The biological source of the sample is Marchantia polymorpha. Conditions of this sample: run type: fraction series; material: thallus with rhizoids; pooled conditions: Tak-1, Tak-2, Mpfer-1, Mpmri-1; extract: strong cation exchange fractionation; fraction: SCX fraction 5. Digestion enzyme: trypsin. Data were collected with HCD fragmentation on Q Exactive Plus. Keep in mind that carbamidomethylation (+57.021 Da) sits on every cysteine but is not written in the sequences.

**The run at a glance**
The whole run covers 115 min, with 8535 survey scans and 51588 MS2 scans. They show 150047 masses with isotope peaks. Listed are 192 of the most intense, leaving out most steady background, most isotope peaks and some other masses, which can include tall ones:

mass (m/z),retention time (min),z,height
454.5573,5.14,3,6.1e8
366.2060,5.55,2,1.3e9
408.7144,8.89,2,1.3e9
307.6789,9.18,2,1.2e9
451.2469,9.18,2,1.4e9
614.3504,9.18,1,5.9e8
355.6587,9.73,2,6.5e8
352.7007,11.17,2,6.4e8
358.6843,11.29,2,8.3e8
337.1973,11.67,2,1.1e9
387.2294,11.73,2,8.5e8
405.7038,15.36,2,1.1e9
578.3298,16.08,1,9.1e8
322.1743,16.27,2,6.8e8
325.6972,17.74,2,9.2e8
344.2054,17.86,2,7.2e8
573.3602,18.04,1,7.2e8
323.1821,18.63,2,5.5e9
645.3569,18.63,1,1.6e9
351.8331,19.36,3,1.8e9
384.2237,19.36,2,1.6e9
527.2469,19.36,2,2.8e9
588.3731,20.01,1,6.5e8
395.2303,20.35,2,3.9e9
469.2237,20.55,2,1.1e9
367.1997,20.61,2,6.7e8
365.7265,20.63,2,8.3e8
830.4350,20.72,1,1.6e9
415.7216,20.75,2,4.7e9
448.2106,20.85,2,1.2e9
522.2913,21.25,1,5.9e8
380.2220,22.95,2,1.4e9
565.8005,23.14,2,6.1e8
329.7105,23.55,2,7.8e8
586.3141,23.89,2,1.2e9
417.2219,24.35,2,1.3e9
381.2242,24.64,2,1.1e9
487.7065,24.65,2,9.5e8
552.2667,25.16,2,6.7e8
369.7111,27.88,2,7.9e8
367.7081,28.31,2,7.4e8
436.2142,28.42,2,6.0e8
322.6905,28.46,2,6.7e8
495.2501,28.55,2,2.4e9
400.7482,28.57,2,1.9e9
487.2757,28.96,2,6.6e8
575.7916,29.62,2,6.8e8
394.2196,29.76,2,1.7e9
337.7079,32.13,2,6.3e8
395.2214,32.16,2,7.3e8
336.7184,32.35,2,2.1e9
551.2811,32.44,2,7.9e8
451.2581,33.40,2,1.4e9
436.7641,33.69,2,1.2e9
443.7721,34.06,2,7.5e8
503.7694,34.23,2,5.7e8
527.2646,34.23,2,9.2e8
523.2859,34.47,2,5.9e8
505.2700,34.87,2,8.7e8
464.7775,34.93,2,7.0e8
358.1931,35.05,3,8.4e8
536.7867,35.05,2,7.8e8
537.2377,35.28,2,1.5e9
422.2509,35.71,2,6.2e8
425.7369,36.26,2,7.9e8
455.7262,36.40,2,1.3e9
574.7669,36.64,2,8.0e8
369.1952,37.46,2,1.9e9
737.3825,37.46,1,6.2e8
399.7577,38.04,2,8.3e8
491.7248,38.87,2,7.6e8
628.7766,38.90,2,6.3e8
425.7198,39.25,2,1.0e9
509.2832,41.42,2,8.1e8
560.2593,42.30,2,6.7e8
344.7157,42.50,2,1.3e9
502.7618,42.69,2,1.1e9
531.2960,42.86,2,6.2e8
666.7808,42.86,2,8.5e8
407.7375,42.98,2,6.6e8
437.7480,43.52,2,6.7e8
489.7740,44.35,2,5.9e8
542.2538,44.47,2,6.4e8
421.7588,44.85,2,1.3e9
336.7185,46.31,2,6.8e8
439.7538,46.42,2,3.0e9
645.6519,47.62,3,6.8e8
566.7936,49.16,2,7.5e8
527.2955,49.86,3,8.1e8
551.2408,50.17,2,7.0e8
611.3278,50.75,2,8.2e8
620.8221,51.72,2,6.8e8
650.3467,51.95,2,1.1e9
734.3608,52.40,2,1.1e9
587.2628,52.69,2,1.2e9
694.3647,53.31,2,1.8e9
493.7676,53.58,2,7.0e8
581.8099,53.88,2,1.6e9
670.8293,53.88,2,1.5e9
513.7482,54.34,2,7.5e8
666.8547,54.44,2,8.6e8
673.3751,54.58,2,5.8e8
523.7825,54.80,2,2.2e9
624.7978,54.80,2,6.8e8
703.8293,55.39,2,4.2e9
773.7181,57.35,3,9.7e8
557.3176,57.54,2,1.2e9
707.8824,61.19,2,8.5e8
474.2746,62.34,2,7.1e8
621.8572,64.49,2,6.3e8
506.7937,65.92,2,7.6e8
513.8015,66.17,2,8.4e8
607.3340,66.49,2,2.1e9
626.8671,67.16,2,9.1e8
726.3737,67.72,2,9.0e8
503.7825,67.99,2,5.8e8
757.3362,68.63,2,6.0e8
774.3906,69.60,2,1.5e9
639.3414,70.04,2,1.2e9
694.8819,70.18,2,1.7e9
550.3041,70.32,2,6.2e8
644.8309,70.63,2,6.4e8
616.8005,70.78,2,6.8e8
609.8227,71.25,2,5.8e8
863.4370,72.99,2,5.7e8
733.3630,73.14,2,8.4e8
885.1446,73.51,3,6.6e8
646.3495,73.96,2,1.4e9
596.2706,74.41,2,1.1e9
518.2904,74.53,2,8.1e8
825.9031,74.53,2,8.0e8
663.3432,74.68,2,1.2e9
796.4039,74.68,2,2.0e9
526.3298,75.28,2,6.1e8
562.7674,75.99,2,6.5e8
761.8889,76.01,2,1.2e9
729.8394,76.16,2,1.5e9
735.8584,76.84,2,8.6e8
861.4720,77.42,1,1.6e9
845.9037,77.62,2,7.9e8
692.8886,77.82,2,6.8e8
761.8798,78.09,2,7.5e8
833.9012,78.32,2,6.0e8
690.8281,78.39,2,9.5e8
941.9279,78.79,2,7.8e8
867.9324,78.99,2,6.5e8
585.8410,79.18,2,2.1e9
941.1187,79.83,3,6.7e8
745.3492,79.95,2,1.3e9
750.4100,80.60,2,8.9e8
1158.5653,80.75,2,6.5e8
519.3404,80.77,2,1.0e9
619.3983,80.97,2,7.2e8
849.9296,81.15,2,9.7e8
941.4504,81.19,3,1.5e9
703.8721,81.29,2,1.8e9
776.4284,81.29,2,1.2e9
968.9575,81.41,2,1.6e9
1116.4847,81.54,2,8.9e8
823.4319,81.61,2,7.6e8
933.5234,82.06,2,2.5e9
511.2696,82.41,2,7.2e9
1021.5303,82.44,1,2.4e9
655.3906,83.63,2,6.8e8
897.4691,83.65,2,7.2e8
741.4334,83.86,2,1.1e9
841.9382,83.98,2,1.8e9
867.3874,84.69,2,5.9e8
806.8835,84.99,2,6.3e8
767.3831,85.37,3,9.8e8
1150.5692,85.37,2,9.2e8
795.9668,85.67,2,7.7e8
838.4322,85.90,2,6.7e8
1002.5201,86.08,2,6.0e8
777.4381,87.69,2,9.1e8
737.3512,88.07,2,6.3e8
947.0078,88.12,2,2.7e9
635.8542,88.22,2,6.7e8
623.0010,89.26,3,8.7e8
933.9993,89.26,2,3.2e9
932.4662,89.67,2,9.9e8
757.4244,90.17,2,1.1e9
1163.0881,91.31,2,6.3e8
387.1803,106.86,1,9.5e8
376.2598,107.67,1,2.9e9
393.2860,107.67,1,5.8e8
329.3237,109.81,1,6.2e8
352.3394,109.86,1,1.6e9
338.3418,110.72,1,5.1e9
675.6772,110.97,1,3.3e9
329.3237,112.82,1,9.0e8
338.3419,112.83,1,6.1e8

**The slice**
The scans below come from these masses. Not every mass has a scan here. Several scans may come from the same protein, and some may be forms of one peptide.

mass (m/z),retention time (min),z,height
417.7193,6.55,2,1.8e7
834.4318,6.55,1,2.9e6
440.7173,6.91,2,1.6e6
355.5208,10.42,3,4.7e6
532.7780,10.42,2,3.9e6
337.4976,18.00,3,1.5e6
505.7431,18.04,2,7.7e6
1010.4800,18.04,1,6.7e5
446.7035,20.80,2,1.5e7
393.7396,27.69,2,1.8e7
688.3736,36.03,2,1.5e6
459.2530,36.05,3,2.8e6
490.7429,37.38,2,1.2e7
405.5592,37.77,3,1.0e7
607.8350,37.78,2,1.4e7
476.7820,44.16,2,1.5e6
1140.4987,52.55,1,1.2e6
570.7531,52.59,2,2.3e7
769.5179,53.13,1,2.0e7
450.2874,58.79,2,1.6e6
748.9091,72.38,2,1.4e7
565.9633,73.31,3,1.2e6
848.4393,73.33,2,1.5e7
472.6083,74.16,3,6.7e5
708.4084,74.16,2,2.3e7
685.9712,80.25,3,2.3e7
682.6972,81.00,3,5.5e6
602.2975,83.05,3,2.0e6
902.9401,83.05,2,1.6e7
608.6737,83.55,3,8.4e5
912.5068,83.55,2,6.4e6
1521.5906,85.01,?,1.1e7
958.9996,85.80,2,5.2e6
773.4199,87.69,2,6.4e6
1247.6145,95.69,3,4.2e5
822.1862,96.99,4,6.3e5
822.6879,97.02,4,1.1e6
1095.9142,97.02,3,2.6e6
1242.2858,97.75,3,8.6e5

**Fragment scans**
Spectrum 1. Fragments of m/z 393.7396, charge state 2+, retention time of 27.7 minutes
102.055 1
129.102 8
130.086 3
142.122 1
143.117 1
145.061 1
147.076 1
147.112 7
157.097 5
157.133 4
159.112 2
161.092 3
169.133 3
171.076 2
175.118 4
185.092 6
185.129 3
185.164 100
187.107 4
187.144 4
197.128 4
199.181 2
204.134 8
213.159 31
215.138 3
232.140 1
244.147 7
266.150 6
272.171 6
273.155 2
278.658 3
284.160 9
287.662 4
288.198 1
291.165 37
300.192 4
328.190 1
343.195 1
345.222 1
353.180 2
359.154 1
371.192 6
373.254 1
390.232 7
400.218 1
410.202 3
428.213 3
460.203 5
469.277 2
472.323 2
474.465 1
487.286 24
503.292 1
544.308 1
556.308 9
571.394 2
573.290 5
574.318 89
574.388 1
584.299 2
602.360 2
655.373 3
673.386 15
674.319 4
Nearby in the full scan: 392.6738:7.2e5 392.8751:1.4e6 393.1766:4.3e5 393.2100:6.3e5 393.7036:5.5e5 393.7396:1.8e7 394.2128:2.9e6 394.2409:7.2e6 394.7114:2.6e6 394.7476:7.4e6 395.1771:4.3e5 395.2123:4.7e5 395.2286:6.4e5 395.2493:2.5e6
Annotation: 129.102 = y1-H2O, 130.086 = y1-NH3, 145.061 = int SG, 147.112 = y1, 157.097 = int SP-CO, 169.133 = int PV-CO, 185.092 = int SP, 185.164 = a2, 187.107 = y2-NH3, 197.128 = int PV, 204.134 = y2, 213.159 = b2, 244.147 = y5++, 266.150 = int VSP-H2O, 273.155 = y3-H2O, 278.658 = y6-H2O++, 284.160 = int VSP, 287.662 = y6++, 291.165 = y3, 300.192 = b3, 328.190 = y7-H2O++, 371.192 = int SPVS, 390.232 = y4, 469.277 = y5-H2O, 487.286 = y5, 556.308 = y6-H2O, 574.318 = y6, 655.373 = y7-H2O, 673.386 = y7
Match: LVSPVSGK
Confidence in the match: near certain, 99%
Lower-ranked matches: -
Protein: 6-phosphogluconolactonase (AXG93_1881s1220, A0A176W5F0)

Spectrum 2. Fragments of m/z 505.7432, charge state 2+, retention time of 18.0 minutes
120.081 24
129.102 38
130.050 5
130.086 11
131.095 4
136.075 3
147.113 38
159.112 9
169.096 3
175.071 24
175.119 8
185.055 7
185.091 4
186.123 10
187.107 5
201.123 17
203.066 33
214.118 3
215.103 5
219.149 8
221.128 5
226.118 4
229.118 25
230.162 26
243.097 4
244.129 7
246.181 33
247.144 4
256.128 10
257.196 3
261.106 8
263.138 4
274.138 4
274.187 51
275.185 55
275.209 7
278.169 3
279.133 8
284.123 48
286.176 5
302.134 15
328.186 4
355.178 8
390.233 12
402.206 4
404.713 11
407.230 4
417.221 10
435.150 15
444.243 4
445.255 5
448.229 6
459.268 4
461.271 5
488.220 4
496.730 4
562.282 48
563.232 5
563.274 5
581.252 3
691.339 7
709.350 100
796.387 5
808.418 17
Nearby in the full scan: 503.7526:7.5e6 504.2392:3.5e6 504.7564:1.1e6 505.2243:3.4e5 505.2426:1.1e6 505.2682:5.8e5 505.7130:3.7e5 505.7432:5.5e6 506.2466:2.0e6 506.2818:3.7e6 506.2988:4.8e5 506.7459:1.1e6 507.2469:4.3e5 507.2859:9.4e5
Annotation: 120.081 = immonium F, 129.102 = y1-H2O, 130.086 = y1-NH3, 147.113 = y1, 159.112 = int SV-CO, 169.096 = int SV-H2O, 175.071 = a2, 185.055 = b2-H2O, 187.107 = int SV, 203.066 = b2, 219.149 = int VF-CO, 244.129 = y4-H2O++, 247.144 = int VF, 257.196 = y2-H2O, 274.138 = a3, 275.209 = y2, 284.123 = b3-H2O, 302.134 = b3, 355.178 = y6++, 390.233 = y3, 404.713 = y7++, 435.150 = int FGDD, 448.229 = y8++, 562.282 = y5, 691.339 = y6-H2O, 709.350 = y6, 808.418 = y7
Match: DSVFGDDKK
Confidence in the match: near certain, 99%
Lower-ranked matches: -
Protein: TLDc domain-containing protein (AXG93_3016s1080, A0A176WER2)

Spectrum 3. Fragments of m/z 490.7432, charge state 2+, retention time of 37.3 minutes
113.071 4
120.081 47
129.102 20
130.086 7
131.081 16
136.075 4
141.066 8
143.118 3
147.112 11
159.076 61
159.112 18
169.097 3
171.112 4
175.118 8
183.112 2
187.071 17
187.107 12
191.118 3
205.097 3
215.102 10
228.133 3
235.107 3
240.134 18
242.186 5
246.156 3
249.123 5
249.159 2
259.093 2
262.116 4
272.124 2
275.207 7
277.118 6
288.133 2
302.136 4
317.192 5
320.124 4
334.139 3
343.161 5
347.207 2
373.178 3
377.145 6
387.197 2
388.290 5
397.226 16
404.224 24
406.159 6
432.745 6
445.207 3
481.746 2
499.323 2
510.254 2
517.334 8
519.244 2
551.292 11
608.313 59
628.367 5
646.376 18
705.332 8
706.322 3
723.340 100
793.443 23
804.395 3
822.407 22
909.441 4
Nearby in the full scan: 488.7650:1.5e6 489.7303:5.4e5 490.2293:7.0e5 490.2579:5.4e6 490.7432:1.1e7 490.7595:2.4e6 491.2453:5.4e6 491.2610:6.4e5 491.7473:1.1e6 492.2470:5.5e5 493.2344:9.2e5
Annotation: 120.081 = immonium F, 131.081 = a2, 141.066 = b2-H2O, 159.076 = b2, 159.112 = int SV-CO, 169.097 = int SV-H2O, 175.118 = y1, 187.107 = int SV, 205.097 = int GF, 215.102 = int VD, 235.107 = int FS, 240.134 = b3-H2O, 246.156 = y2, 272.124 = int VDG, 302.136 = int SVD, 317.192 = y3, 320.124 = int DGF, 387.197 = y4-NH3, 404.224 = y4, 551.292 = y5, 608.313 = y6, 705.332 = y7-H2O, 723.340 = y7, 804.395 = y8-H2O, 822.407 = y8, 909.441 = y9
Match: ASVDGFSAAR
Confidence in the match: near certain, 99%
Lower-ranked matches: -
Protein: TLDc domain-containing protein (AXG93_3016s1080, A0A176WER2)
Probably mixed in: DAFEELKK (2+), giving 147.112 = y1, 187.071 = b2, 275.207 = y2, 334.139 = b3, 388.290 = y3, 517.334 = y4, 646.376 = y5, 793.443 = y6

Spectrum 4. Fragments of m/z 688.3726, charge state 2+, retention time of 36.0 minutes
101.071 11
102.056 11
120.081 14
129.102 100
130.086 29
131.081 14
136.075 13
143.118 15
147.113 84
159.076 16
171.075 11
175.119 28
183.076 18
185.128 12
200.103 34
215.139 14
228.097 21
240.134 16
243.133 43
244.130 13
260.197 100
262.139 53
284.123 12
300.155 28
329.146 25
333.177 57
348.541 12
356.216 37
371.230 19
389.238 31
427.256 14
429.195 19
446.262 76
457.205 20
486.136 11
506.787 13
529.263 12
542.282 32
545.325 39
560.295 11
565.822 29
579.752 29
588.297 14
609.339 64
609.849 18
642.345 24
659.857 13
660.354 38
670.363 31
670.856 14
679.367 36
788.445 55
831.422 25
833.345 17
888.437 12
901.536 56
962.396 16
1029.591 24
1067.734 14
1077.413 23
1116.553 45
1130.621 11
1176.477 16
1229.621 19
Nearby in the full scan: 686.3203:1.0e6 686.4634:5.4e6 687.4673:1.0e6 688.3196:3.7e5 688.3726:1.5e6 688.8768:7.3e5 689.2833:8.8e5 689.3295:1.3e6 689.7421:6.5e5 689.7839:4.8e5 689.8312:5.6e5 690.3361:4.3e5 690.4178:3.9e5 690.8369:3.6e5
Annotation: 101.071 = immonium Q, 102.056 = immonium E, 129.102 = y1-H2O, 130.086 = y1-NH3, 131.081 = a2, 147.113 = y1, 159.076 = b2, 215.139 = int EL-CO, 228.097 = b3-H2O, 243.133 = int EL, 244.130 = int KD, 260.197 = y2, 329.146 = b4-H2O, 371.230 = y3-H2O, 389.238 = y3, 457.205 = b5-H2O, 506.787 = y9-NH3++, 545.325 = y5, 565.822 = y10++, 588.297 = b6, 609.339 = y11++, 642.345 = y6-H2O, 659.857 = y12++, 660.354 = y6, 679.367 = prec-H2O++, 788.445 = y7, 831.422 = b8, 888.437 = b9, 901.536 = y8, 1029.591 = y9, 1116.553 = b11, 1130.621 = y10, 1229.621 = b12
Match: GTSTQIKDGVELK
Confidence in the match: near certain, 99%
Lower-ranked matches: -
Protein: 6-phosphogluconolactonase (AXG93_1881s1220, A0A176W5F0)

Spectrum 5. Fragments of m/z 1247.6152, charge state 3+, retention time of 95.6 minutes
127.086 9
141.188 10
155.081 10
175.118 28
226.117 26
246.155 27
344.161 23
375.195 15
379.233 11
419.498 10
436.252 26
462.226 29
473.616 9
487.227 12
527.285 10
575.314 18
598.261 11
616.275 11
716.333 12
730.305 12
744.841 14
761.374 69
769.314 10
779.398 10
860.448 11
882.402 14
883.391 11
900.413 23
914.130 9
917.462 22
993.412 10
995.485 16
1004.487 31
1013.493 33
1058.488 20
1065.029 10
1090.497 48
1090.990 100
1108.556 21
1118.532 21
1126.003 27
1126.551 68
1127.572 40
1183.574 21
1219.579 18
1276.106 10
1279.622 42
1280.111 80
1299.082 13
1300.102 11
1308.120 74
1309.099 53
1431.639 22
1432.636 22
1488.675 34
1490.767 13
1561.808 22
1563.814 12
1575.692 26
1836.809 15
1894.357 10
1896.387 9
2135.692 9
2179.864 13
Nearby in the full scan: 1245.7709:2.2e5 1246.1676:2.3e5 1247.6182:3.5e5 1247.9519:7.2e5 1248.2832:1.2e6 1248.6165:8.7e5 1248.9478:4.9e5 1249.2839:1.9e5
Annotation: 127.086 = int GP-CO, 155.081 = int GP, 175.118 = y1, 226.117 = int PQ, 246.155 = y2, 344.161 = y6-NH3++, 375.195 = y3, 379.233 = int PPLA, 462.226 = y4, 487.227 = b5, 575.314 = y5, 598.261 = b7-NH3, 716.333 = y14++, 730.305 = b8, 744.841 = y15++, 761.374 = y7, 769.314 = b9-H2O, 860.448 = y8, 882.402 = b10-H2O, 883.391 = b10-NH3, 900.413 = b10, 917.462 = y9, 995.485 = b11-H2O, 1004.487 = y10, 1013.493 = b11, 1058.488 = y22-CH4SO++, 1090.497 = y22++, 1090.990 = y22++ isotope, 1108.556 = b12-H2O, 1118.532 = y11, 1126.003 = y23++, 1219.579 = y12, 1276.106 = y27-CH4SO++, 1279.622 = y26++, 1299.082 = y27-H2O++, 1308.120 = y27++, 1431.639 = y14, 1432.636 = y14 isotope, 1488.675 = y15, 1490.767 = b16, 1561.808 = b17, 1575.692 = y16, 1836.809 = y19
Match: GGPQFGADGLLIGPPLAPVM(ox)GGFSGPDTNSGVGELSEAR
Confidence in the match: near certain, 99%
Lower-ranked matches: -
Protein: TLDc domain-containing protein (AXG93_3016s1080, A0A176WER2)

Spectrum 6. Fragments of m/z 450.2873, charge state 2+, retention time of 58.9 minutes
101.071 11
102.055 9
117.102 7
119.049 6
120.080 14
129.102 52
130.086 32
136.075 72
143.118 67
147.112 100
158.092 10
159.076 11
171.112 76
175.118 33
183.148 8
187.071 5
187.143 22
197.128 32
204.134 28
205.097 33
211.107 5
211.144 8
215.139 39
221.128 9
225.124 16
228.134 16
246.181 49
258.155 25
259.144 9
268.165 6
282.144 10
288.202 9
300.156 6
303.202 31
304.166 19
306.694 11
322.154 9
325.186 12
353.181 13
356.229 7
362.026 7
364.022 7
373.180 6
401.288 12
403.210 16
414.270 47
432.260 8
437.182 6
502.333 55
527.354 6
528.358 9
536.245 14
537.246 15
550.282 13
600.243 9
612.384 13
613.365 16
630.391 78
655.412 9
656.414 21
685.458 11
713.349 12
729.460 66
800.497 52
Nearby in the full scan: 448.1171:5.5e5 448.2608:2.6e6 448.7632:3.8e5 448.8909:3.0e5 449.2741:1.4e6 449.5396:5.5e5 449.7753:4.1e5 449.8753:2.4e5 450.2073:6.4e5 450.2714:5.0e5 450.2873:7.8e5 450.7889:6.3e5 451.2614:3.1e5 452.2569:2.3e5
Annotation: 101.071 = immonium Q, 143.118 = a2, 158.092 = y1-NH3, 171.112 = b2, 175.118 = y1, 288.202 = y2, 306.694 = y5-H2O++, 356.229 = y6-H2O++, 401.288 = y3, 502.333 = y4, 612.384 = y5-H2O, 613.365 = y5-NH3, 630.391 = y5, 729.460 = y6, 800.497 = y7
Match: VAVQTLLR
Confidence in the match: near certain, 99%
Lower-ranked matches: -
Protein: TLDc domain-containing protein (AXG93_3016s1080, A0A176WER2)
Probably mixed in: ELGAIPIGK (2+), giving 147.112 = y1, 204.134 = y2, 300.156 = b3, 414.270 = y4, 527.354 = y5, 655.412 = y7

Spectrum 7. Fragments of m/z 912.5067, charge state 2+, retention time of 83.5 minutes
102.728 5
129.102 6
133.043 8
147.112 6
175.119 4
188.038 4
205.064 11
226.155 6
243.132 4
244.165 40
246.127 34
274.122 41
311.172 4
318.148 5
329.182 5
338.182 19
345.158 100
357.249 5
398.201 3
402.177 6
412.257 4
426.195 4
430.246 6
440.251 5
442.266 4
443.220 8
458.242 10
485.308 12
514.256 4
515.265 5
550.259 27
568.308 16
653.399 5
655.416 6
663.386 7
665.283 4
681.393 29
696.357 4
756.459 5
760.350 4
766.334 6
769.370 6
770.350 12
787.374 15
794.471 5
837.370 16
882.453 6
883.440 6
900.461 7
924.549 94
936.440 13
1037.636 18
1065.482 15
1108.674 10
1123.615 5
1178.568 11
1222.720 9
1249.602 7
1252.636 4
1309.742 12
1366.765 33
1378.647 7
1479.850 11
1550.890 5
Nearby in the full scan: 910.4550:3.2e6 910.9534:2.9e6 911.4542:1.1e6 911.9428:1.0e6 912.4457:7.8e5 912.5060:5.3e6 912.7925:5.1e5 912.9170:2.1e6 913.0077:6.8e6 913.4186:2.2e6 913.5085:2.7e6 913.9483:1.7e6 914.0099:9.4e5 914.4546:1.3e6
Annotation: 129.102 = y1-H2O, 133.043 = a1, 147.112 = y1, 226.155 = y2-H2O, 244.165 = y2, 246.127 = a2, 274.122 = b2, 329.182 = int ALGS, 345.158 = b3, 357.249 = y3, 430.246 = a4, 440.251 = int PATGI, 458.242 = b4, 485.308 = y5, 515.265 = b5, 655.416 = y7, 756.459 = y8, 769.370 = b8-H2O, 770.350 = b8-NH3, 787.374 = b8, 882.453 = b9-H2O, 883.440 = b9-NH3, 900.461 = b9, 924.549 = y10, 1037.636 = y11, 1108.674 = y12, 1222.720 = y13, 1309.742 = y14, 1366.765 = y15, 1479.850 = y16, 1550.890 = y17
Match: CLALGSNALPATGIGAIPK
Confidence in the match: near certain, 99%
Lower-ranked matches: -
Protein: TLDc domain-containing protein (AXG93_3016s1080, A0A176WER2)

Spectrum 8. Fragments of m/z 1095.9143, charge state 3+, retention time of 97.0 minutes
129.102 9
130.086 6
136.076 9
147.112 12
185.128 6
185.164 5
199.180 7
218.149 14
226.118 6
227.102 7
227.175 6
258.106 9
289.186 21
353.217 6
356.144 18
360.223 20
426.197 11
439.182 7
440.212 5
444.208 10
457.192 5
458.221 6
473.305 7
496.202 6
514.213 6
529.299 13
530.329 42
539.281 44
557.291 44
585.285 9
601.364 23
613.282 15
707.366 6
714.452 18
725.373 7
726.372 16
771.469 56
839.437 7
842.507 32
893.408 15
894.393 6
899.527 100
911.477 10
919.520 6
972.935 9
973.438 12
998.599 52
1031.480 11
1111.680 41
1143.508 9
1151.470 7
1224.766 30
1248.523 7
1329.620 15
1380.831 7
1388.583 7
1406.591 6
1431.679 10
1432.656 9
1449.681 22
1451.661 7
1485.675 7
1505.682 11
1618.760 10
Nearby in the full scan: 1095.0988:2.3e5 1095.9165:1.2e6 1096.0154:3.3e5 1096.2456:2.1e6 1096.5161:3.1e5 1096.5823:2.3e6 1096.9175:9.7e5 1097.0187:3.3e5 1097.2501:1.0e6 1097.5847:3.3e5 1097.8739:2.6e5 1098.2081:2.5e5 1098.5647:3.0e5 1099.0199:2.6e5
Annotation: 129.102 = y1-H2O, 130.086 = y1-NH3, 136.076 = immonium Y, 147.112 = y1, 185.128 = b2, 199.180 = int II-CO, 218.149 = y2, 227.102 = int PE, 227.175 = int II, 258.106 = int AEG, 289.186 = y3, 356.144 = int PEE, 360.223 = y4, 440.212 = b5-H2O, 457.192 = int PEET, 458.221 = b5, 473.305 = y5, 514.213 = int PEETG, 529.299 = a6, 530.329 = y6, 539.281 = b6-H2O, 557.291 = b6, 601.364 = y7, 613.282 = int PEETGV, 707.366 = b8-H2O, 714.452 = y8, 771.469 = y9, 842.507 = y10, 899.527 = y11, 911.477 = b10, 998.599 = y12, 1111.680 = y13, 1224.766 = y14, 1431.679 = b15-H2O, 1432.656 = b15-NH3, 1449.681 = b15
Match: IAEGSVPASVSSSNYPEETGVIIVGAGLAGLAAAK
Confidence in the match: near certain, 99%
Lower-ranked matches: -
Protein: TLDc domain-containing protein (AXG93_3016s1080, A0A176WER2)

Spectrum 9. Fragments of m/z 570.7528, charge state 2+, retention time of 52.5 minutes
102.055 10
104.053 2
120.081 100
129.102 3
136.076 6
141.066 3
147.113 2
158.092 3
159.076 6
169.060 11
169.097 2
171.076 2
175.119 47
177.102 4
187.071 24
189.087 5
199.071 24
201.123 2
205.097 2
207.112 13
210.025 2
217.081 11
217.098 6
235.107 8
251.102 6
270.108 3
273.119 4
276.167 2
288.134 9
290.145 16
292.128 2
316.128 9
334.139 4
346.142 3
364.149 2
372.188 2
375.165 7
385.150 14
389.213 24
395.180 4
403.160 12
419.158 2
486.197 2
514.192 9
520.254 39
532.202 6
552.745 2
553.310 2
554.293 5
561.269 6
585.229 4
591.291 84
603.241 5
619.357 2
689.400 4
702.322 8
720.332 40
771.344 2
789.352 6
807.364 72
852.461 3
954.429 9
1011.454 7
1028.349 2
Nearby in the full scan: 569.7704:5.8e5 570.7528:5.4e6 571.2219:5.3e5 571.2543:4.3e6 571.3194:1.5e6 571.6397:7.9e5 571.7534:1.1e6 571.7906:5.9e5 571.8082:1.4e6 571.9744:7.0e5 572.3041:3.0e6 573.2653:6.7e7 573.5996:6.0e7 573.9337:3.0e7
Annotation: 102.055 = a1, 104.053 = immonium M, 120.081 = immonium F, 158.092 = y1-NH3, 159.076 = a2, 169.060 = b2-H2O, 175.119 = y1, 177.102 = int GF-CO, 187.071 = b2, 189.087 = int SE-CO, 199.071 = int SE-H2O, 205.097 = int GF, 207.112 = int FS-CO, 217.081 = int SE, 217.098 = int FS-H2O, 235.107 = int FS, 273.119 = y2-NH3, 290.145 = y2, 292.128 = int GFS, 316.128 = b3-H2O, 334.139 = b3, 346.142 = int MVD, 364.149 = int FSE, 372.188 = y3-NH3, 389.213 = y3, 395.180 = y7-H2O++, 403.160 = b4-H2O, 419.158 = int SEAM, 520.254 = y4, 532.202 = b5-H2O, 591.291 = y5, 603.241 = b6-H2O, 702.322 = y6-H2O, 720.332 = y6, 789.352 = y7-H2O, 807.364 = y7, 954.429 = y8, 1011.454 = y9
Match: EGFSEAMVDR
Confidence in the match: near certain, 99%
Lower-ranked matches: -
Protein: TLDc domain-containing protein (AXG93_3016s1080, A0A176WER2)

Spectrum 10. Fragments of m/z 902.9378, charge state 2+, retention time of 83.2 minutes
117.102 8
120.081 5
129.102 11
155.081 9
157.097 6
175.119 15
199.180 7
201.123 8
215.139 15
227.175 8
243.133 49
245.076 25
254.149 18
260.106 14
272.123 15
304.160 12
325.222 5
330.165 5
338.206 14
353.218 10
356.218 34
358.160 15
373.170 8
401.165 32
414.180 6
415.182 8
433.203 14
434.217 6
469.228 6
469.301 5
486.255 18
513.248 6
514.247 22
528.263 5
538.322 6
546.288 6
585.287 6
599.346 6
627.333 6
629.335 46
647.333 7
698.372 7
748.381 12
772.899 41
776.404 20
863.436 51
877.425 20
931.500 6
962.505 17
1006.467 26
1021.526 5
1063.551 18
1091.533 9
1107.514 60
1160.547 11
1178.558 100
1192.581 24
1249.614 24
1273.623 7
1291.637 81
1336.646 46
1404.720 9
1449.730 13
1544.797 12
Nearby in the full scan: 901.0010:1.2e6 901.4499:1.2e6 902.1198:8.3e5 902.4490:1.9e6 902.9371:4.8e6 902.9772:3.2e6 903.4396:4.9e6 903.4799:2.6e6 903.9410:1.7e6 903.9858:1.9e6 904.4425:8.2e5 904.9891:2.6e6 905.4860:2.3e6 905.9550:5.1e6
Annotation: 129.102 = a2, 157.097 = b2, 175.119 = y1, 199.180 = int IL-CO, 215.139 = int TI, 227.175 = int IL, 243.133 = int EI, 245.076 = int DE, 272.123 = b3, 304.160 = y2, 338.206 = int EIL-H2O, 356.218 = int EIL, 358.160 = int DEI, 373.170 = a4, 401.165 = b4, 433.203 = y3, 486.255 = a5, 514.247 = b5, 546.288 = y4, 627.333 = b6, 647.333 = y5, 698.372 = b7, 748.381 = y6, 877.425 = y7, 1006.467 = y8, 1107.514 = y9, 1160.547 = y10-H2O, 1178.558 = y10, 1273.623 = y11-H2O, 1291.637 = y11, 1404.720 = y12
Match: GVDEILATEETTIEER
Confidence in the match: very likely, 90%
Lower-ranked matches: -
Protein: TLDc domain-containing protein (AXG93_3016s1080, A0A176WER2)
Probably mixed in: VCPGVVTCADIVVMAGR (2+), giving 260.106 = b2, 414.180 = b4, 434.217 = y4, 513.248 = b5, 931.500 = y9, 1091.533 = y10, 1192.581 = y11, 1544.797 = y15

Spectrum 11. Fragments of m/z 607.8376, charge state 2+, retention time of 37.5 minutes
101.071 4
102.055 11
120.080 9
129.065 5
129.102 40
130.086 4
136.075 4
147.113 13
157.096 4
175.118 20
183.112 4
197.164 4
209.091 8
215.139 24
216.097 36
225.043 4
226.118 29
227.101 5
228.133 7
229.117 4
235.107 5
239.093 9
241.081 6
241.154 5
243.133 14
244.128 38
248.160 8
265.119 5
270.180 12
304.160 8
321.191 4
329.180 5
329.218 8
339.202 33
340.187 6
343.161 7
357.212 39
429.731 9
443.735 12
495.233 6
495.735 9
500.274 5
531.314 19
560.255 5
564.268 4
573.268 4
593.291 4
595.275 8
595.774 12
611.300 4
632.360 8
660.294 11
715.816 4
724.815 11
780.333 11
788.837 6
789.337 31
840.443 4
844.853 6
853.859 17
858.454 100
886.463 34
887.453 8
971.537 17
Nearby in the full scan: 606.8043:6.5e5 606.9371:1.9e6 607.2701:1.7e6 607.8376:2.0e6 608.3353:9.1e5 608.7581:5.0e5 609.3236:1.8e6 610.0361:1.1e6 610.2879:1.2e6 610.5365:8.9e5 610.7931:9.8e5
Annotation: 102.055 = immonium E, 129.102 = y1-H2O, 130.086 = y1-NH3, 147.113 = y1, 226.118 = b2-H2O, 227.101 = b2-NH3, 244.128 = b2, 248.160 = y2, 329.218 = a3, 339.202 = b3-H2O, 340.187 = b3-NH3, 357.212 = b3, 429.731 = y8++, 531.314 = y5, 611.300 = int PETPSV, 632.360 = y6, 840.443 = y8-H2O, 858.454 = y8, 971.537 = y9
Match: DKLPETPSVTK
Confidence in the match: very likely, 90%
Lower-ranked matches: -
Protein: TLDc domain-containing protein (AXG93_3016s1080, A0A176WER2)

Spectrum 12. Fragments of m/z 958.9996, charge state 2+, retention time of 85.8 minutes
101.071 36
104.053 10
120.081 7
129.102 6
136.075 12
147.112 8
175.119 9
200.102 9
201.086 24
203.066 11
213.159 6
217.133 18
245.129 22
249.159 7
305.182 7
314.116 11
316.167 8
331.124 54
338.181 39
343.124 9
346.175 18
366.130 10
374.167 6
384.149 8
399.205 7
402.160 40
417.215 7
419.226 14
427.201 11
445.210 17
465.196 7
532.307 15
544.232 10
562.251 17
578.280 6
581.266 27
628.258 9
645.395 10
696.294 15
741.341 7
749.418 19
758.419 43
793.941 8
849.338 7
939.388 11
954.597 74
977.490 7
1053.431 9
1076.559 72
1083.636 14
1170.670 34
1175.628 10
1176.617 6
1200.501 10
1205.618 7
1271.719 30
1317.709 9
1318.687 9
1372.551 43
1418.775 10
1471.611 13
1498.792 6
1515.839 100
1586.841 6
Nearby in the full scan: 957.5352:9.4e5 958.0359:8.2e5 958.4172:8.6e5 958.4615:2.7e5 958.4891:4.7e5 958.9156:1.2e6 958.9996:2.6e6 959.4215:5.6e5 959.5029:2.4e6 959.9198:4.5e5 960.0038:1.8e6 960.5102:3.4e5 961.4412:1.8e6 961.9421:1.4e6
Annotation: 101.071 = immonium Q, 120.081 = immonium F, 129.102 = y1-H2O, 147.112 = y1, 200.102 = int QA, 203.066 = b2, 213.159 = int VL, 217.133 = int PF-CO, 245.129 = int PF, 305.182 = y3, 316.167 = int APF, 331.124 = b3, 346.175 = int PFT, 374.167 = a4, 384.149 = b4-H2O, 402.160 = b4, 417.215 = int APFT, 419.226 = y4, 465.196 = int FTSE, 532.307 = y5, 562.251 = int PFTSE, 645.395 = y6, 749.418 = y14-H2O++, 758.419 = y14++, 793.941 = y15++, 954.597 = y9, 1083.636 = y10, 1170.670 = y11, 1271.719 = y12, 1418.775 = y13, 1498.792 = b14, 1515.839 = y14
Match: SDQAPFTSEPVLLLNGTK
Confidence in the match: near certain, 99%
Lower-ranked matches: -
Protein: TLDc domain-containing protein (AXG93_3016s1080, A0A176WER2)

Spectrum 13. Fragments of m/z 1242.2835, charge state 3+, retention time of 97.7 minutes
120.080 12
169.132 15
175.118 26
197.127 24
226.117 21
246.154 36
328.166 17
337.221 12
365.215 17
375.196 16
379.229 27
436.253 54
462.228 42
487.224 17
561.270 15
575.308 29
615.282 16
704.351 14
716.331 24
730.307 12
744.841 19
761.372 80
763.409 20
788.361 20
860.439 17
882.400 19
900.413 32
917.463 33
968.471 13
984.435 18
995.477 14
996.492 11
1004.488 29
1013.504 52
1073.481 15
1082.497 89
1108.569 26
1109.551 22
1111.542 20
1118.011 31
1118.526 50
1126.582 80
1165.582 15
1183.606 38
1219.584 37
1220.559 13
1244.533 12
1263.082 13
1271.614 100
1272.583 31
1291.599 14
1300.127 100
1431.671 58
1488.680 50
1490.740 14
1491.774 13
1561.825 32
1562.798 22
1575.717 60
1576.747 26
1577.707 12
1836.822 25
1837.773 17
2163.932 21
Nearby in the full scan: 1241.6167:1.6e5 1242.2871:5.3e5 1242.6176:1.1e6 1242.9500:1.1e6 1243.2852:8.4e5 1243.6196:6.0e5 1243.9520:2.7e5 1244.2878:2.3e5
Compared with scan 5, the neutral mass is about 16.00 Da lighter. Shared peaks include that scan's y10, y11, y12, y14++, y15, y15++, y16 and y19. Moved by the same mass, divided by the ion's charge: that scan's y22++ to 1082.497, y23++ to 1118.011, y26++ to 1271.614, y27++ to 1300.127.
Annotation: 120.080 = immonium F, 169.132 = int PV-CO, 175.118 = y1, 197.127 = int PV, 226.117 = int PQ, 246.154 = y2, 328.166 = int PVM, 365.215 = int IGPP, 375.196 = y3, 379.229 = int PPLA, 462.228 = y4, 487.224 = b5, 575.308 = y5, 615.282 = b7, 704.351 = y6, 716.331 = y14++, 730.307 = b8, 744.841 = y15++, 761.372 = y7, 788.361 = y16++, 860.439 = y8, 882.400 = b10-H2O, 900.413 = b10, 917.463 = y9, 984.435 = y20++, 995.477 = b11-H2O, 1004.488 = y10, 1013.504 = b11, 1073.481 = y22-H2O++, 1082.497 = y22++, 1108.569 = b12-H2O, 1109.551 = b12-NH3, 1118.011 = y23++, 1118.526 = y11, 1126.582 = b12, 1165.582 = b13-H2O, 1183.606 = b13, 1219.584 = y12, 1263.082 = y26-NH3++, 1271.614 = y26++, 1291.599 = y27-NH3++, 1300.127 = y27++, 1431.671 = y14, 1488.680 = y15, 1561.825 = b17, 1575.717 = y16, 1836.822 = y19
Match: GGPQFGADGLLIGPPLAPVMGGFSGPDTNSGVGELSEAR
Confidence in the match: near certain, 99%
Lower-ranked matches: -
Protein: TLDc domain-containing protein (AXG93_3016s1080, A0A176WER2)

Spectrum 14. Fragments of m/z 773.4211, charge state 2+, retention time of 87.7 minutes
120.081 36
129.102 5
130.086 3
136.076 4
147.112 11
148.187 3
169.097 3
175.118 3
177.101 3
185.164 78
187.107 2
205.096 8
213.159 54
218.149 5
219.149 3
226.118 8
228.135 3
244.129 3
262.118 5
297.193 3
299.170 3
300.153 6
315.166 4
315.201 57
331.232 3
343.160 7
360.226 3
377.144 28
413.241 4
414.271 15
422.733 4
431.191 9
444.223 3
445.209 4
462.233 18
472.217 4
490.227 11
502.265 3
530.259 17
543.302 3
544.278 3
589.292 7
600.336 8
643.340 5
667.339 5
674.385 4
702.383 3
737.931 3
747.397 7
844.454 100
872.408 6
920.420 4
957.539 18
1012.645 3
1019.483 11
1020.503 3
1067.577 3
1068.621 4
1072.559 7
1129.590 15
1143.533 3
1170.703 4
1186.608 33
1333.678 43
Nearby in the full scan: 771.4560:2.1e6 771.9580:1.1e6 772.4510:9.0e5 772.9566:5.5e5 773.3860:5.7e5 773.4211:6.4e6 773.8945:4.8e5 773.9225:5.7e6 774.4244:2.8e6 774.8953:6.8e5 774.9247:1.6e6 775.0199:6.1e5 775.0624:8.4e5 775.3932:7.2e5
Annotation: 120.081 = immonium F, 129.102 = y1-H2O, 130.086 = y1-NH3, 147.112 = y1, 169.097 = int PA, 177.101 = int FG-CO, 185.164 = a2, 205.096 = int FG, 213.159 = b2, 218.149 = y2, 262.118 = int FGG, 297.193 = y3-H2O, 315.201 = y3, 343.160 = int GGDL, 360.226 = b3, 377.144 = int FGGD, 414.271 = y4, 422.733 = y8++, 431.191 = int PFGE, 530.259 = int PFGEV, 589.292 = b6, 600.336 = y6, 667.339 = y13++, 674.385 = a7, 702.383 = b7, 747.397 = y7, 844.454 = y8, 957.539 = y9, 1072.559 = y10, 1129.590 = y11, 1186.608 = y12, 1333.678 = y13
Match: LVFGGDLPFGEVPAK
Confidence in the match: near certain, 99%
Lower-ranked matches: -
Protein: 6-phosphogluconolactonase (AXG93_1881s1220, A0A176W5F0)

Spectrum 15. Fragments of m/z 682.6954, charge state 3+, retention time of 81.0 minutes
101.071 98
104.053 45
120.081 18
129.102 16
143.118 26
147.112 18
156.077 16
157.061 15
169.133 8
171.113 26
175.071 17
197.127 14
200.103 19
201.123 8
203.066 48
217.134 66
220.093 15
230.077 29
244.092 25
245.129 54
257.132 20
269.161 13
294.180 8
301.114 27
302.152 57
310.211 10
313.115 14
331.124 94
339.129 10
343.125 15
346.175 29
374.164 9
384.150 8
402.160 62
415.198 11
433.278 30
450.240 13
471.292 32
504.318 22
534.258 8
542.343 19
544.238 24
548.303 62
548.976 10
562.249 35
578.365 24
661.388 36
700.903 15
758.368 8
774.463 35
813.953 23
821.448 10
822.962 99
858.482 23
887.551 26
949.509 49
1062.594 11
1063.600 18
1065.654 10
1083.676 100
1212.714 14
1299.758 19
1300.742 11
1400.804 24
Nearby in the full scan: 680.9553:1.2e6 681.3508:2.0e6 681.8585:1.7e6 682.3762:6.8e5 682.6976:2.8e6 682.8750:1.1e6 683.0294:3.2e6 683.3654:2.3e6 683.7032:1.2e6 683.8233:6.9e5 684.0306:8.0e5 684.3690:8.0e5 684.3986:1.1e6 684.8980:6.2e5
Compared with scan 12, this peptide measures about 129.08 Da heavier. The peaks in common include that scan's b2, b3, b4 and y1. Moved by the same mass: scan 12's y4 to 548.303 (y5 here), y5 to 661.388 (y6 here), y9 to 1083.676 (y10 here), y10 to 1212.714 (y11 here), y11 to 1299.758 (y12 here).
Annotation: 101.071 = immonium Q, 120.081 = immonium F, 129.102 = y1-H2O, 147.112 = y1, 169.133 = int PV-CO, 175.071 = a2, 197.127 = int PV, 200.103 = int QA, 203.066 = b2, 217.134 = int PF-CO, 244.092 = int DQ, 245.129 = int PF, 310.211 = int PVL, 313.115 = b3-H2O, 331.124 = b3, 346.175 = int PFT, 374.164 = a4, 384.150 = b4-H2O, 402.160 = b4, 433.278 = y4, 542.343 = y10++, 548.303 = y5, 562.249 = int PFTSE, 661.388 = y6, 700.903 = y13++, 813.953 = y15-H2O++, 822.962 = y15++, 858.482 = y16++, 887.551 = y8, 1083.676 = y10, 1212.714 = y11, 1299.758 = y12, 1400.804 = y13
Match: SDQAPFTSEPVLLLN(deam)GTKK
Confidence in the match: near certain, 99%
Lower-ranked matches: -
Protein: TLDc domain-containing protein (AXG93_3016s1080, A0A176WER2)

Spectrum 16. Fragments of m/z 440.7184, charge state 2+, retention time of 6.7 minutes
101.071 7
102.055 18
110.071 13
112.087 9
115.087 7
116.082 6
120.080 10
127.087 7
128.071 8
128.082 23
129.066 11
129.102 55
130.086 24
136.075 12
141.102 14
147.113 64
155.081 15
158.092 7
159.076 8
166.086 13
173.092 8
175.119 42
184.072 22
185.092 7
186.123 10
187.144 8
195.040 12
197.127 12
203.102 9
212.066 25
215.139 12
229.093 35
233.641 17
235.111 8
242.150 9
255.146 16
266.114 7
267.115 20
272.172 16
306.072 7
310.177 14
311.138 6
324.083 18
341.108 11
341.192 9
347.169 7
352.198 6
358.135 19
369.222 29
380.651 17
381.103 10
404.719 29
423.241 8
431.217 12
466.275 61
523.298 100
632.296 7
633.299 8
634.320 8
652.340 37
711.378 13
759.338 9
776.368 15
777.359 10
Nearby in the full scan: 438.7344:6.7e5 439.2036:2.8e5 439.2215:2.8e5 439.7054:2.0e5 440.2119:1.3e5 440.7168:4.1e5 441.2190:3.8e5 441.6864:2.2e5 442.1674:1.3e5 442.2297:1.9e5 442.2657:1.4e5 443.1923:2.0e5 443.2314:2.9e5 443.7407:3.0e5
Annotation: 102.055 = immonium E, 112.087 = immonium R-NH3, 158.092 = y1-NH3, 175.119 = y1, 212.066 = b2-NH3, 229.093 = b2, 233.641 = y4++, 255.146 = y2-NH3, 272.172 = y2, 341.108 = b3-NH3, 352.198 = y3-NH3, 358.135 = b3, 369.222 = y3, 466.275 = y4, 523.298 = y5, 652.340 = y6
Match: NNEGPPPR
Confidence in the match: near certain, 99%
Lower-ranked matches: -
Protein: TLDc domain-containing protein (AXG93_3016s1080, A0A176WER2)

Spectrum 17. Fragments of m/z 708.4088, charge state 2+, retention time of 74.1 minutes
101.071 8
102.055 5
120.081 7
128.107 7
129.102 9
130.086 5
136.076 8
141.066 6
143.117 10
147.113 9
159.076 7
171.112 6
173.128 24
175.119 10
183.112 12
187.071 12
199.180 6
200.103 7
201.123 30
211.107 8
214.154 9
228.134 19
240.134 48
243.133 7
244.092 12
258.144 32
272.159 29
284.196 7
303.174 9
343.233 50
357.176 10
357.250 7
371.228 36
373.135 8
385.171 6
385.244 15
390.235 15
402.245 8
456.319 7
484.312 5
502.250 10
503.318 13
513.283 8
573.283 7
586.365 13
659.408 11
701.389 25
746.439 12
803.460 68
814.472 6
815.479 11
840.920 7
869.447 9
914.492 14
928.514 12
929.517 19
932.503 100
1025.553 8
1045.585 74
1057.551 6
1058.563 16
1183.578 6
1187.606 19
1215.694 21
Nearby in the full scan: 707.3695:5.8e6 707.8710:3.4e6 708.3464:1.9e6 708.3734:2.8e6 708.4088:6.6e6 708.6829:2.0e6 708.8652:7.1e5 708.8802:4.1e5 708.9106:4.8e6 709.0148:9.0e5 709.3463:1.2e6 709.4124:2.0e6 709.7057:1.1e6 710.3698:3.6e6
Annotation: 102.055 = immonium E, 129.102 = y1-H2O, 130.086 = y1-NH3, 141.066 = int TG-H2O, 143.117 = int GL-CO, 147.113 = y1, 159.076 = int TG, 171.112 = int GL, 173.128 = a2, 183.112 = b2-H2O, 187.071 = int EG, 201.123 = b2, 240.134 = b3-H2O, 243.133 = int IE, 258.144 = b3, 272.159 = int TGL, 284.196 = int GLI, 343.233 = a4, 371.228 = b4, 385.244 = int TGLI, 390.235 = y4, 456.319 = a5, 484.312 = b5, 503.318 = y5, 659.408 = y7, 746.439 = y8, 803.460 = y9, 914.492 = y10-H2O, 932.503 = y10, 1045.585 = y11, 1215.694 = y13
Match: VTGLIEGSGVISGVK
Confidence in the match: near certain, 99%
Lower-ranked matches: -
Protein: TLDc domain-containing protein (AXG93_3016s1080, A0A176WER2)
Probably mixed in: INEENLDALVQR (2+), giving 175.119 = y1, 228.134 = b2, 357.176 = b3, 402.245 = y3, 586.365 = y5, 701.389 = y6, 814.472 = y7, 928.514 = y8

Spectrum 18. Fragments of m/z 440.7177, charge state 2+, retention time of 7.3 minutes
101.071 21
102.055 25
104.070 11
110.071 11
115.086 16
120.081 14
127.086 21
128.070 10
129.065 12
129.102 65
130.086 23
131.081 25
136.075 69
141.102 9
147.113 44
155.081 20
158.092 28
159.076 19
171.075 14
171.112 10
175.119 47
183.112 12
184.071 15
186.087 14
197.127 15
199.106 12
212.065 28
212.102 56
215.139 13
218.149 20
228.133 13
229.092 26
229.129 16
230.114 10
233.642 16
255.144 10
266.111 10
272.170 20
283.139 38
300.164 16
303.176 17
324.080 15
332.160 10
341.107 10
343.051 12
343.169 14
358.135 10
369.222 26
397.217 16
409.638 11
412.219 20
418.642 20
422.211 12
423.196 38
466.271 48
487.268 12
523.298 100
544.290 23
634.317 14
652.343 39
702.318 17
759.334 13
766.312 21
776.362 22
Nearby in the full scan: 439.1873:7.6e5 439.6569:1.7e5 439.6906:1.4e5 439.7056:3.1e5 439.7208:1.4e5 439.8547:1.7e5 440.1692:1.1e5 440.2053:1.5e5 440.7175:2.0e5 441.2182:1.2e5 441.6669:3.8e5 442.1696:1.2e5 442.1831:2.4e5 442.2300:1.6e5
The same precursor as scan 16. Recurring here: that scan's b3, y1, y2, y3, y4, y4++, y5 and y6.
Annotation: 102.055 = immonium E, 158.092 = y1-NH3, 175.119 = y1, 212.065 = b2-NH3, 229.092 = b2, 233.642 = y4++, 255.144 = y2-NH3, 272.170 = y2, 341.107 = b3-NH3, 358.135 = b3, 369.222 = y3, 466.271 = y4, 523.298 = y5, 652.343 = y6
Match: NNEGPPPR
Confidence in the match: near certain, 99%
Lower-ranked matches: -
Protein: TLDc domain-containing protein (AXG93_3016s1080, A0A176WER2)

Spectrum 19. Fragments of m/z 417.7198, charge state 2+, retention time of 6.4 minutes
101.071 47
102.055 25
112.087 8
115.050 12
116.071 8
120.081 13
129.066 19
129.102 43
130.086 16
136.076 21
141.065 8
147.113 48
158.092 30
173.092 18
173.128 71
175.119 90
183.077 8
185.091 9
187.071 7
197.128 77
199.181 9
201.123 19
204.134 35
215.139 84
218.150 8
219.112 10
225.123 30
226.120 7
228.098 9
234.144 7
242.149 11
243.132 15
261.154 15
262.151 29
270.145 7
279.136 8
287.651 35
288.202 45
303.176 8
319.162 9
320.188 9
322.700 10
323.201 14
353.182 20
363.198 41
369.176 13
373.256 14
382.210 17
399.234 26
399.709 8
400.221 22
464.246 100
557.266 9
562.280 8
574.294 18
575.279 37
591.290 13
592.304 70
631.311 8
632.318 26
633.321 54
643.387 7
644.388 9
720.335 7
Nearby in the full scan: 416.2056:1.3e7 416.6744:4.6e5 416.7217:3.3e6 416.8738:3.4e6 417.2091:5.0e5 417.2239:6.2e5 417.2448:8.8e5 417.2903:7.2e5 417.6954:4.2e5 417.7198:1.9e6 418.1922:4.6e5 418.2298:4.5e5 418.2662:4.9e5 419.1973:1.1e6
Annotation: 101.071 = immonium Q, 102.055 = a1, 112.087 = immonium R-NH3, 158.092 = y1-NH3, 175.119 = y1, 215.139 = a2, 225.123 = b2-H2O, 242.149 = int LQ, 243.132 = b2, 262.151 = y2, 287.651 = y5-H2O++, 353.182 = b3-H2O, 363.198 = y3, 464.246 = y4, 574.294 = y5-H2O, 575.279 = y5-NH3, 592.304 = y5
Match: ELQTTSR
Confidence in the match: very likely, 90%
Lower-ranked matches: -
Protein: TLDc domain-containing protein (AXG93_3016s1080, A0A176WER2)

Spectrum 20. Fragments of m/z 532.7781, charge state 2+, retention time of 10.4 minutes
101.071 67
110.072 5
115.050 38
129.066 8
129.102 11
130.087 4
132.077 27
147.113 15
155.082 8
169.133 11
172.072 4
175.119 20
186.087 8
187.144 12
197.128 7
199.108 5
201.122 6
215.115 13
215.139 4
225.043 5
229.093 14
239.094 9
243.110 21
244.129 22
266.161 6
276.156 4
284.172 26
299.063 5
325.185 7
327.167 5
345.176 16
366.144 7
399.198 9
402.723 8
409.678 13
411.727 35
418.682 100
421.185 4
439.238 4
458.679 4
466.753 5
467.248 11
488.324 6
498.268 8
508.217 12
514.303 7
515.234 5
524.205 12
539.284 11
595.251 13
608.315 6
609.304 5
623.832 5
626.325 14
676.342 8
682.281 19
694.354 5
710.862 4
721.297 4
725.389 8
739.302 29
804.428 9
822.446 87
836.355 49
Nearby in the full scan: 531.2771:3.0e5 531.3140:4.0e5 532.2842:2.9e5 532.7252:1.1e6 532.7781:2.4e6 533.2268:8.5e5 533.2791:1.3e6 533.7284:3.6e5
Annotation: 101.071 = immonium Q, 110.072 = immonium H, 115.050 = b2, 129.102 = y1-H2O, 130.087 = y1-NH3, 147.113 = y1, 215.115 = a3, 243.110 = b3, 266.161 = y2-H2O, 284.172 = y2, 325.185 = int QPV, 399.198 = y3, 402.723 = y7-H2O++, 411.727 = y7++, 466.753 = y8-H2O++, 467.248 = y8-NH3++, 498.268 = y4, 539.284 = int PVQVD, 608.315 = y5-H2O, 609.304 = y5-NH3, 626.325 = y5, 676.342 = int PVQVDH, 725.389 = y6, 804.428 = y7-H2O, 822.446 = y7
Match: GGQPVQVDHK
Confidence in the match: near certain, 99%
Lower-ranked matches: -
Protein: Cytochrome P450 (AXG93_4332s1080, A0A176W3V8)
Probably mixed in: GGNPGSSSMDR (2+), giving 175.119 = y1, 229.093 = b3, 421.185 = y3, 508.217 = y4, 595.251 = y5, 682.281 = y6, 739.302 = y7, 836.355 = y8

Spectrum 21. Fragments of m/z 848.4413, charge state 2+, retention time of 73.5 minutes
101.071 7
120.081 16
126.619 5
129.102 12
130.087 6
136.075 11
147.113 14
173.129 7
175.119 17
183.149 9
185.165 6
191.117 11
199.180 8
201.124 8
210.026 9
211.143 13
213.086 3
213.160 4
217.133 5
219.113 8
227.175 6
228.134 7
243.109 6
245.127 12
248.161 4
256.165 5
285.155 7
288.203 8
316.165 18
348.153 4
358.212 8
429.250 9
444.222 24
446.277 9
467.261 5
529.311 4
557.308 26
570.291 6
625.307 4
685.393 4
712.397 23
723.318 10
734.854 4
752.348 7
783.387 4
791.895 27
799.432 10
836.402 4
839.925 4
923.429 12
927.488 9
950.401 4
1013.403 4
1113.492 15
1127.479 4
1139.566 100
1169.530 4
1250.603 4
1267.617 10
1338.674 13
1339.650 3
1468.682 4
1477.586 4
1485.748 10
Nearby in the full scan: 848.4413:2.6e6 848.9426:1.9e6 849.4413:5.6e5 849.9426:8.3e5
Annotation: 101.071 = immonium Q, 120.081 = immonium F, 175.119 = y1, 183.149 = a2, 191.117 = int FA-CO, 211.143 = b2, 213.086 = int PD, 217.133 = int PF-CO, 219.113 = int FA, 245.127 = int PF, 288.203 = y2, 316.165 = int PFA, 358.212 = b3, 429.250 = b4, 444.222 = int PFAQ, 529.311 = a5, 557.308 = b5, 570.291 = y10++, 625.307 = y11-H2O++, 712.397 = y6, 734.854 = y13-NH3++, 783.387 = y14-NH3++, 791.895 = y14++, 799.432 = y7, 839.925 = prec-NH3++, 927.488 = y8, 1139.566 = y10, 1250.603 = y11-NH3, 1267.617 = y11, 1338.674 = y12, 1485.748 = y13
Match: IPFAQPDQSPPTELR
Confidence in the match: near certain, 99%
Lower-ranked matches: -
Protein: TLDc domain-containing protein (AXG93_3016s1080, A0A176WER2)

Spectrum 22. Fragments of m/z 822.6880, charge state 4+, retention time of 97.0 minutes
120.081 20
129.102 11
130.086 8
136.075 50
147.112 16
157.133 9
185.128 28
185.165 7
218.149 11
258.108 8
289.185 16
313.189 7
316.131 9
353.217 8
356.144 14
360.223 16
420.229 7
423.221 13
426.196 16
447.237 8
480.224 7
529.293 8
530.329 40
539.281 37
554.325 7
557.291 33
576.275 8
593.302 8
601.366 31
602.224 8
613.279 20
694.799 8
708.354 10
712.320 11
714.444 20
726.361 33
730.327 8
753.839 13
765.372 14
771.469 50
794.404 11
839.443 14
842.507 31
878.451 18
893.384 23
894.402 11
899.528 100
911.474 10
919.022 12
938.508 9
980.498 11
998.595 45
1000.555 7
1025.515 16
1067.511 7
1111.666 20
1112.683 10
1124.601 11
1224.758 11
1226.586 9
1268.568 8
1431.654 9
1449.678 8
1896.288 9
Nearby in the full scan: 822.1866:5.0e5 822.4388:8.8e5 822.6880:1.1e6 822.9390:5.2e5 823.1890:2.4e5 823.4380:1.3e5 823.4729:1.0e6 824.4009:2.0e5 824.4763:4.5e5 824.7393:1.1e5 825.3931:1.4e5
Annotation: 129.102 = y1-H2O, 130.086 = y1-NH3, 136.075 = immonium Y, 147.112 = y1, 157.133 = a2, 185.128 = b2, 218.149 = y2, 258.108 = int AEG, 289.185 = y3, 313.189 = int AGLA, 356.144 = int PEE, 360.223 = y4, 529.293 = a6, 530.329 = y6, 539.281 = b6-H2O, 557.291 = b6, 601.366 = y7, 613.279 = int PEETGV, 714.444 = y8, 771.469 = y9, 794.404 = b9-H2O, 842.507 = y10, 899.528 = y11, 911.474 = b10, 919.022 = y20++, 980.498 = b11-H2O, 998.595 = y12, 1000.555 = y21++, 1224.758 = y14, 1449.678 = b15
Match: IAEGSVPASVSSSNYPEETGVIIVGAGLAGLAAAK picked at isotope +2
Confidence in the match: near certain, 99%
Lower-ranked matches: -
Protein: TLDc domain-containing protein (AXG93_3016s1080, A0A176WER2)

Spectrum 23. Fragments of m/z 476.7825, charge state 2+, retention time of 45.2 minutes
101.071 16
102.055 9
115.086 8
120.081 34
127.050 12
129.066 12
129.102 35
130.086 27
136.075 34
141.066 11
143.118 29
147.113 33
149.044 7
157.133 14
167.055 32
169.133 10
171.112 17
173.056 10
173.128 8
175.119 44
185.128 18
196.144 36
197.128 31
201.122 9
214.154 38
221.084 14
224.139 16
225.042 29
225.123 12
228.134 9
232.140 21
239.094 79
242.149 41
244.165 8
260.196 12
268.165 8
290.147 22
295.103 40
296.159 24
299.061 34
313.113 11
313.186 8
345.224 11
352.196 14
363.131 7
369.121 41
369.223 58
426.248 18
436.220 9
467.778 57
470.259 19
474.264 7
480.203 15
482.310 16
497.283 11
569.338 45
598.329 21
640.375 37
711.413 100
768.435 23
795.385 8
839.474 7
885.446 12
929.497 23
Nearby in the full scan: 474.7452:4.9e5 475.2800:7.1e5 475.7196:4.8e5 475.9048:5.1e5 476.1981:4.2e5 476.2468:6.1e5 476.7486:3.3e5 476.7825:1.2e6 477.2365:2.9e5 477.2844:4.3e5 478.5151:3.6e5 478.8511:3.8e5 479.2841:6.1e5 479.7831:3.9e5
Annotation: 101.071 = a1, 175.119 = y1, 214.154 = a2, 224.139 = b2-H2O, 225.123 = b2-NH3, 242.149 = b2, 296.159 = b3-NH3, 313.186 = b3, 352.196 = y3-NH3, 369.223 = y3, 467.778 = prec-H2O++, 482.310 = y4, 569.338 = y5, 640.375 = y6, 711.413 = y7
Match: QLAASLPPR
Confidence in the match: near certain, 99%
Lower-ranked matches: -
Protein: TLDc domain-containing protein (AXG93_3016s1080, A0A176WER2)

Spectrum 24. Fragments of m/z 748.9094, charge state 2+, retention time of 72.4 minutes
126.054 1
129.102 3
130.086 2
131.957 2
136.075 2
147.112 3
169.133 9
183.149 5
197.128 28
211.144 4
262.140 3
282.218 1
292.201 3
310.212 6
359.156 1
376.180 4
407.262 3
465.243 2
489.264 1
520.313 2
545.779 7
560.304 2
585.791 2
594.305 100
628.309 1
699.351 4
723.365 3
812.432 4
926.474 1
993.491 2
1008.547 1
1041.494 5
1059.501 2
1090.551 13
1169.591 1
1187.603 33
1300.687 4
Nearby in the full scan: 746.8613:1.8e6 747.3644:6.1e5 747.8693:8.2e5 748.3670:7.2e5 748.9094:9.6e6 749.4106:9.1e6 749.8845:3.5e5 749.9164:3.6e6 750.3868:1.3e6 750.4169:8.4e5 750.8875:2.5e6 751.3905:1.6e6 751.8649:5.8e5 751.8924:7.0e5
Annotation: 129.102 = y1-H2O, 130.086 = y1-NH3, 136.075 = immonium Y, 147.112 = y1, 169.133 = a2, 183.149 = int PI-CO, 197.128 = b2, 211.144 = int PI, 262.140 = y2, 282.218 = a3, 292.201 = b3-H2O, 310.212 = b3, 359.156 = y3-NH3, 376.180 = y3, 407.262 = b4, 465.243 = int PPGNV, 489.264 = y4, 545.779 = y10++, 560.304 = y5, 585.791 = y11-NH3++, 594.305 = y11++, 628.309 = int PPGNVY, 723.365 = y6, 993.491 = y9, 1008.547 = b10, 1090.551 = y10, 1169.591 = y11-H2O, 1187.603 = y11, 1300.687 = y12
Match: VPIPPGNVYAINDK
Confidence in the match: near certain, 99%
Lower-ranked matches: -
Protein: 6-phosphogluconolactonase (AXG93_1881s1220, A0A176W5F0)

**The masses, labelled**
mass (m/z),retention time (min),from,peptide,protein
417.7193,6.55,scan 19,ELQTTSR,TLDc domain-containing protein (A0A176WER2)
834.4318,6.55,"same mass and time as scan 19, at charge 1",ELQTTSR,TLDc domain-containing protein (A0A176WER2)
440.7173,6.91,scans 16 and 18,NNEGPPPR,TLDc domain-containing protein (A0A176WER2)
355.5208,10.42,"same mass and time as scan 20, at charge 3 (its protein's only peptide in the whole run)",GGQPVQVDHK,Cytochrome P450 (A0A176W3V8) (rests on one peptide)
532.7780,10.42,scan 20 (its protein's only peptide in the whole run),GGQPVQVDHK,Cytochrome P450 (A0A176W3V8) (rests on one peptide)
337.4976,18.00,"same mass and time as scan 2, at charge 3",DSVFGDDKK,TLDc domain-containing protein (A0A176WER2)
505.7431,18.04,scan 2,DSVFGDDKK,TLDc domain-containing protein (A0A176WER2)
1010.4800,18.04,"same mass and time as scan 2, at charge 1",DSVFGDDKK,TLDc domain-containing protein (A0A176WER2)
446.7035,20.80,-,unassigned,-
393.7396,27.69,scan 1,LVSPVSGK,6-phosphogluconolactonase (A0A176W5F0)
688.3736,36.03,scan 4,GTSTQIKDGVELK,6-phosphogluconolactonase (A0A176W5F0)
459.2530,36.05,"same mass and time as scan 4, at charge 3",GTSTQIKDGVELK,6-phosphogluconolactonase (A0A176W5F0)
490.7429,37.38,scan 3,ASVDGFSAAR,TLDc domain-containing protein (A0A176WER2)
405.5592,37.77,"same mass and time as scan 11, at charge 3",DKLPETPSVTK,TLDc domain-containing protein (A0A176WER2)
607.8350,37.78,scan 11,DKLPETPSVTK,TLDc domain-containing protein (A0A176WER2)
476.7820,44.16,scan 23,QLAASLPPR,TLDc domain-containing protein (A0A176WER2)
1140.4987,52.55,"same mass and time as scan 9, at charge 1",EGFSEAMVDR,TLDc domain-containing protein (A0A176WER2)
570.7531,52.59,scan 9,EGFSEAMVDR,TLDc domain-containing protein (A0A176WER2)
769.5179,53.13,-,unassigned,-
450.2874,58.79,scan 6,VAVQTLLR,TLDc domain-containing protein (A0A176WER2)
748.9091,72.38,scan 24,VPIPPGNVYAINDK,6-phosphogluconolactonase (A0A176W5F0)
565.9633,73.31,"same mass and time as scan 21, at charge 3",IPFAQPDQSPPTELR,TLDc domain-containing protein (A0A176WER2)
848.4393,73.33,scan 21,IPFAQPDQSPPTELR,TLDc domain-containing protein (A0A176WER2)
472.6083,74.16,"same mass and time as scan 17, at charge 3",VTGLIEGSGVISGVK,TLDc domain-containing protein (A0A176WER2)
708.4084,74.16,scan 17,VTGLIEGSGVISGVK,TLDc domain-containing protein (A0A176WER2)
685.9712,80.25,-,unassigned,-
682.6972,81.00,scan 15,SDQAPFTSEPVLLLN(deam)GTKK,TLDc domain-containing protein (A0A176WER2)
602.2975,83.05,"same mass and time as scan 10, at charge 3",GVDEILATEETTIEER,TLDc domain-containing protein (A0A176WER2)
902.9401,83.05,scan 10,GVDEILATEETTIEER,TLDc domain-containing protein (A0A176WER2)
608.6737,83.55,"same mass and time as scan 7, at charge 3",CLALGSNALPATGIGAIPK,TLDc domain-containing protein (A0A176WER2)
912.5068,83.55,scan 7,CLALGSNALPATGIGAIPK,TLDc domain-containing protein (A0A176WER2)
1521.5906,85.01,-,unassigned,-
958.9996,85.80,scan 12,SDQAPFTSEPVLLLNGTK,TLDc domain-containing protein (A0A176WER2)
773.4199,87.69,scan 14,LVFGGDLPFGEVPAK,6-phosphogluconolactonase (A0A176W5F0)
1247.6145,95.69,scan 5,GGPQFGADGLLIGPPLAPVM(ox)GGFSGPDTNSGVGELSEAR,TLDc domain-containing protein (A0A176WER2)
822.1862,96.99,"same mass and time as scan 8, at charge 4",IAEGSVPASVSSSNYPEETGVIIVGAGLAGLAAAK,TLDc domain-containing protein (A0A176WER2)
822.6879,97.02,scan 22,IAEGSVPASVSSSNYPEETGVIIVGAGLAGLAAAK picked at isotope +2,TLDc domain-containing protein (A0A176WER2)
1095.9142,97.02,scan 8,IAEGSVPASVSSSNYPEETGVIIVGAGLAGLAAAK,TLDc domain-containing protein (A0A176WER2)
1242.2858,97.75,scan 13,GGPQFGADGLLIGPPLAPVMGGFSGPDTNSGVGELSEAR,TLDc domain-containing protein (A0A176WER2)

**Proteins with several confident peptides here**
- Scans 1, 4, 14 and 24: 4 peptides of 6-phosphogluconolactonase (AXG93_1881s1220, A0A176W5F0). These scans cover residues 80-92, 182-195 and 301-323 of its 336 residues.
- Scans 2, 3, 5, 6, 7, 8, 9, 10, 11, 12, 13, 15, 16, 17, 18, 19, 21, 22 and 23: 16 peptides of TLDc domain-containing protein (AXG93_3016s1080, A0A176WER2). These scans cover residues 74-81, 114-123, 199-237, 252-260, 344-378, 491-506, 510-519, 533-539, 547-574, 582-596, 624-634, 646-664, 732-746 and 776-783 of its 791 residues.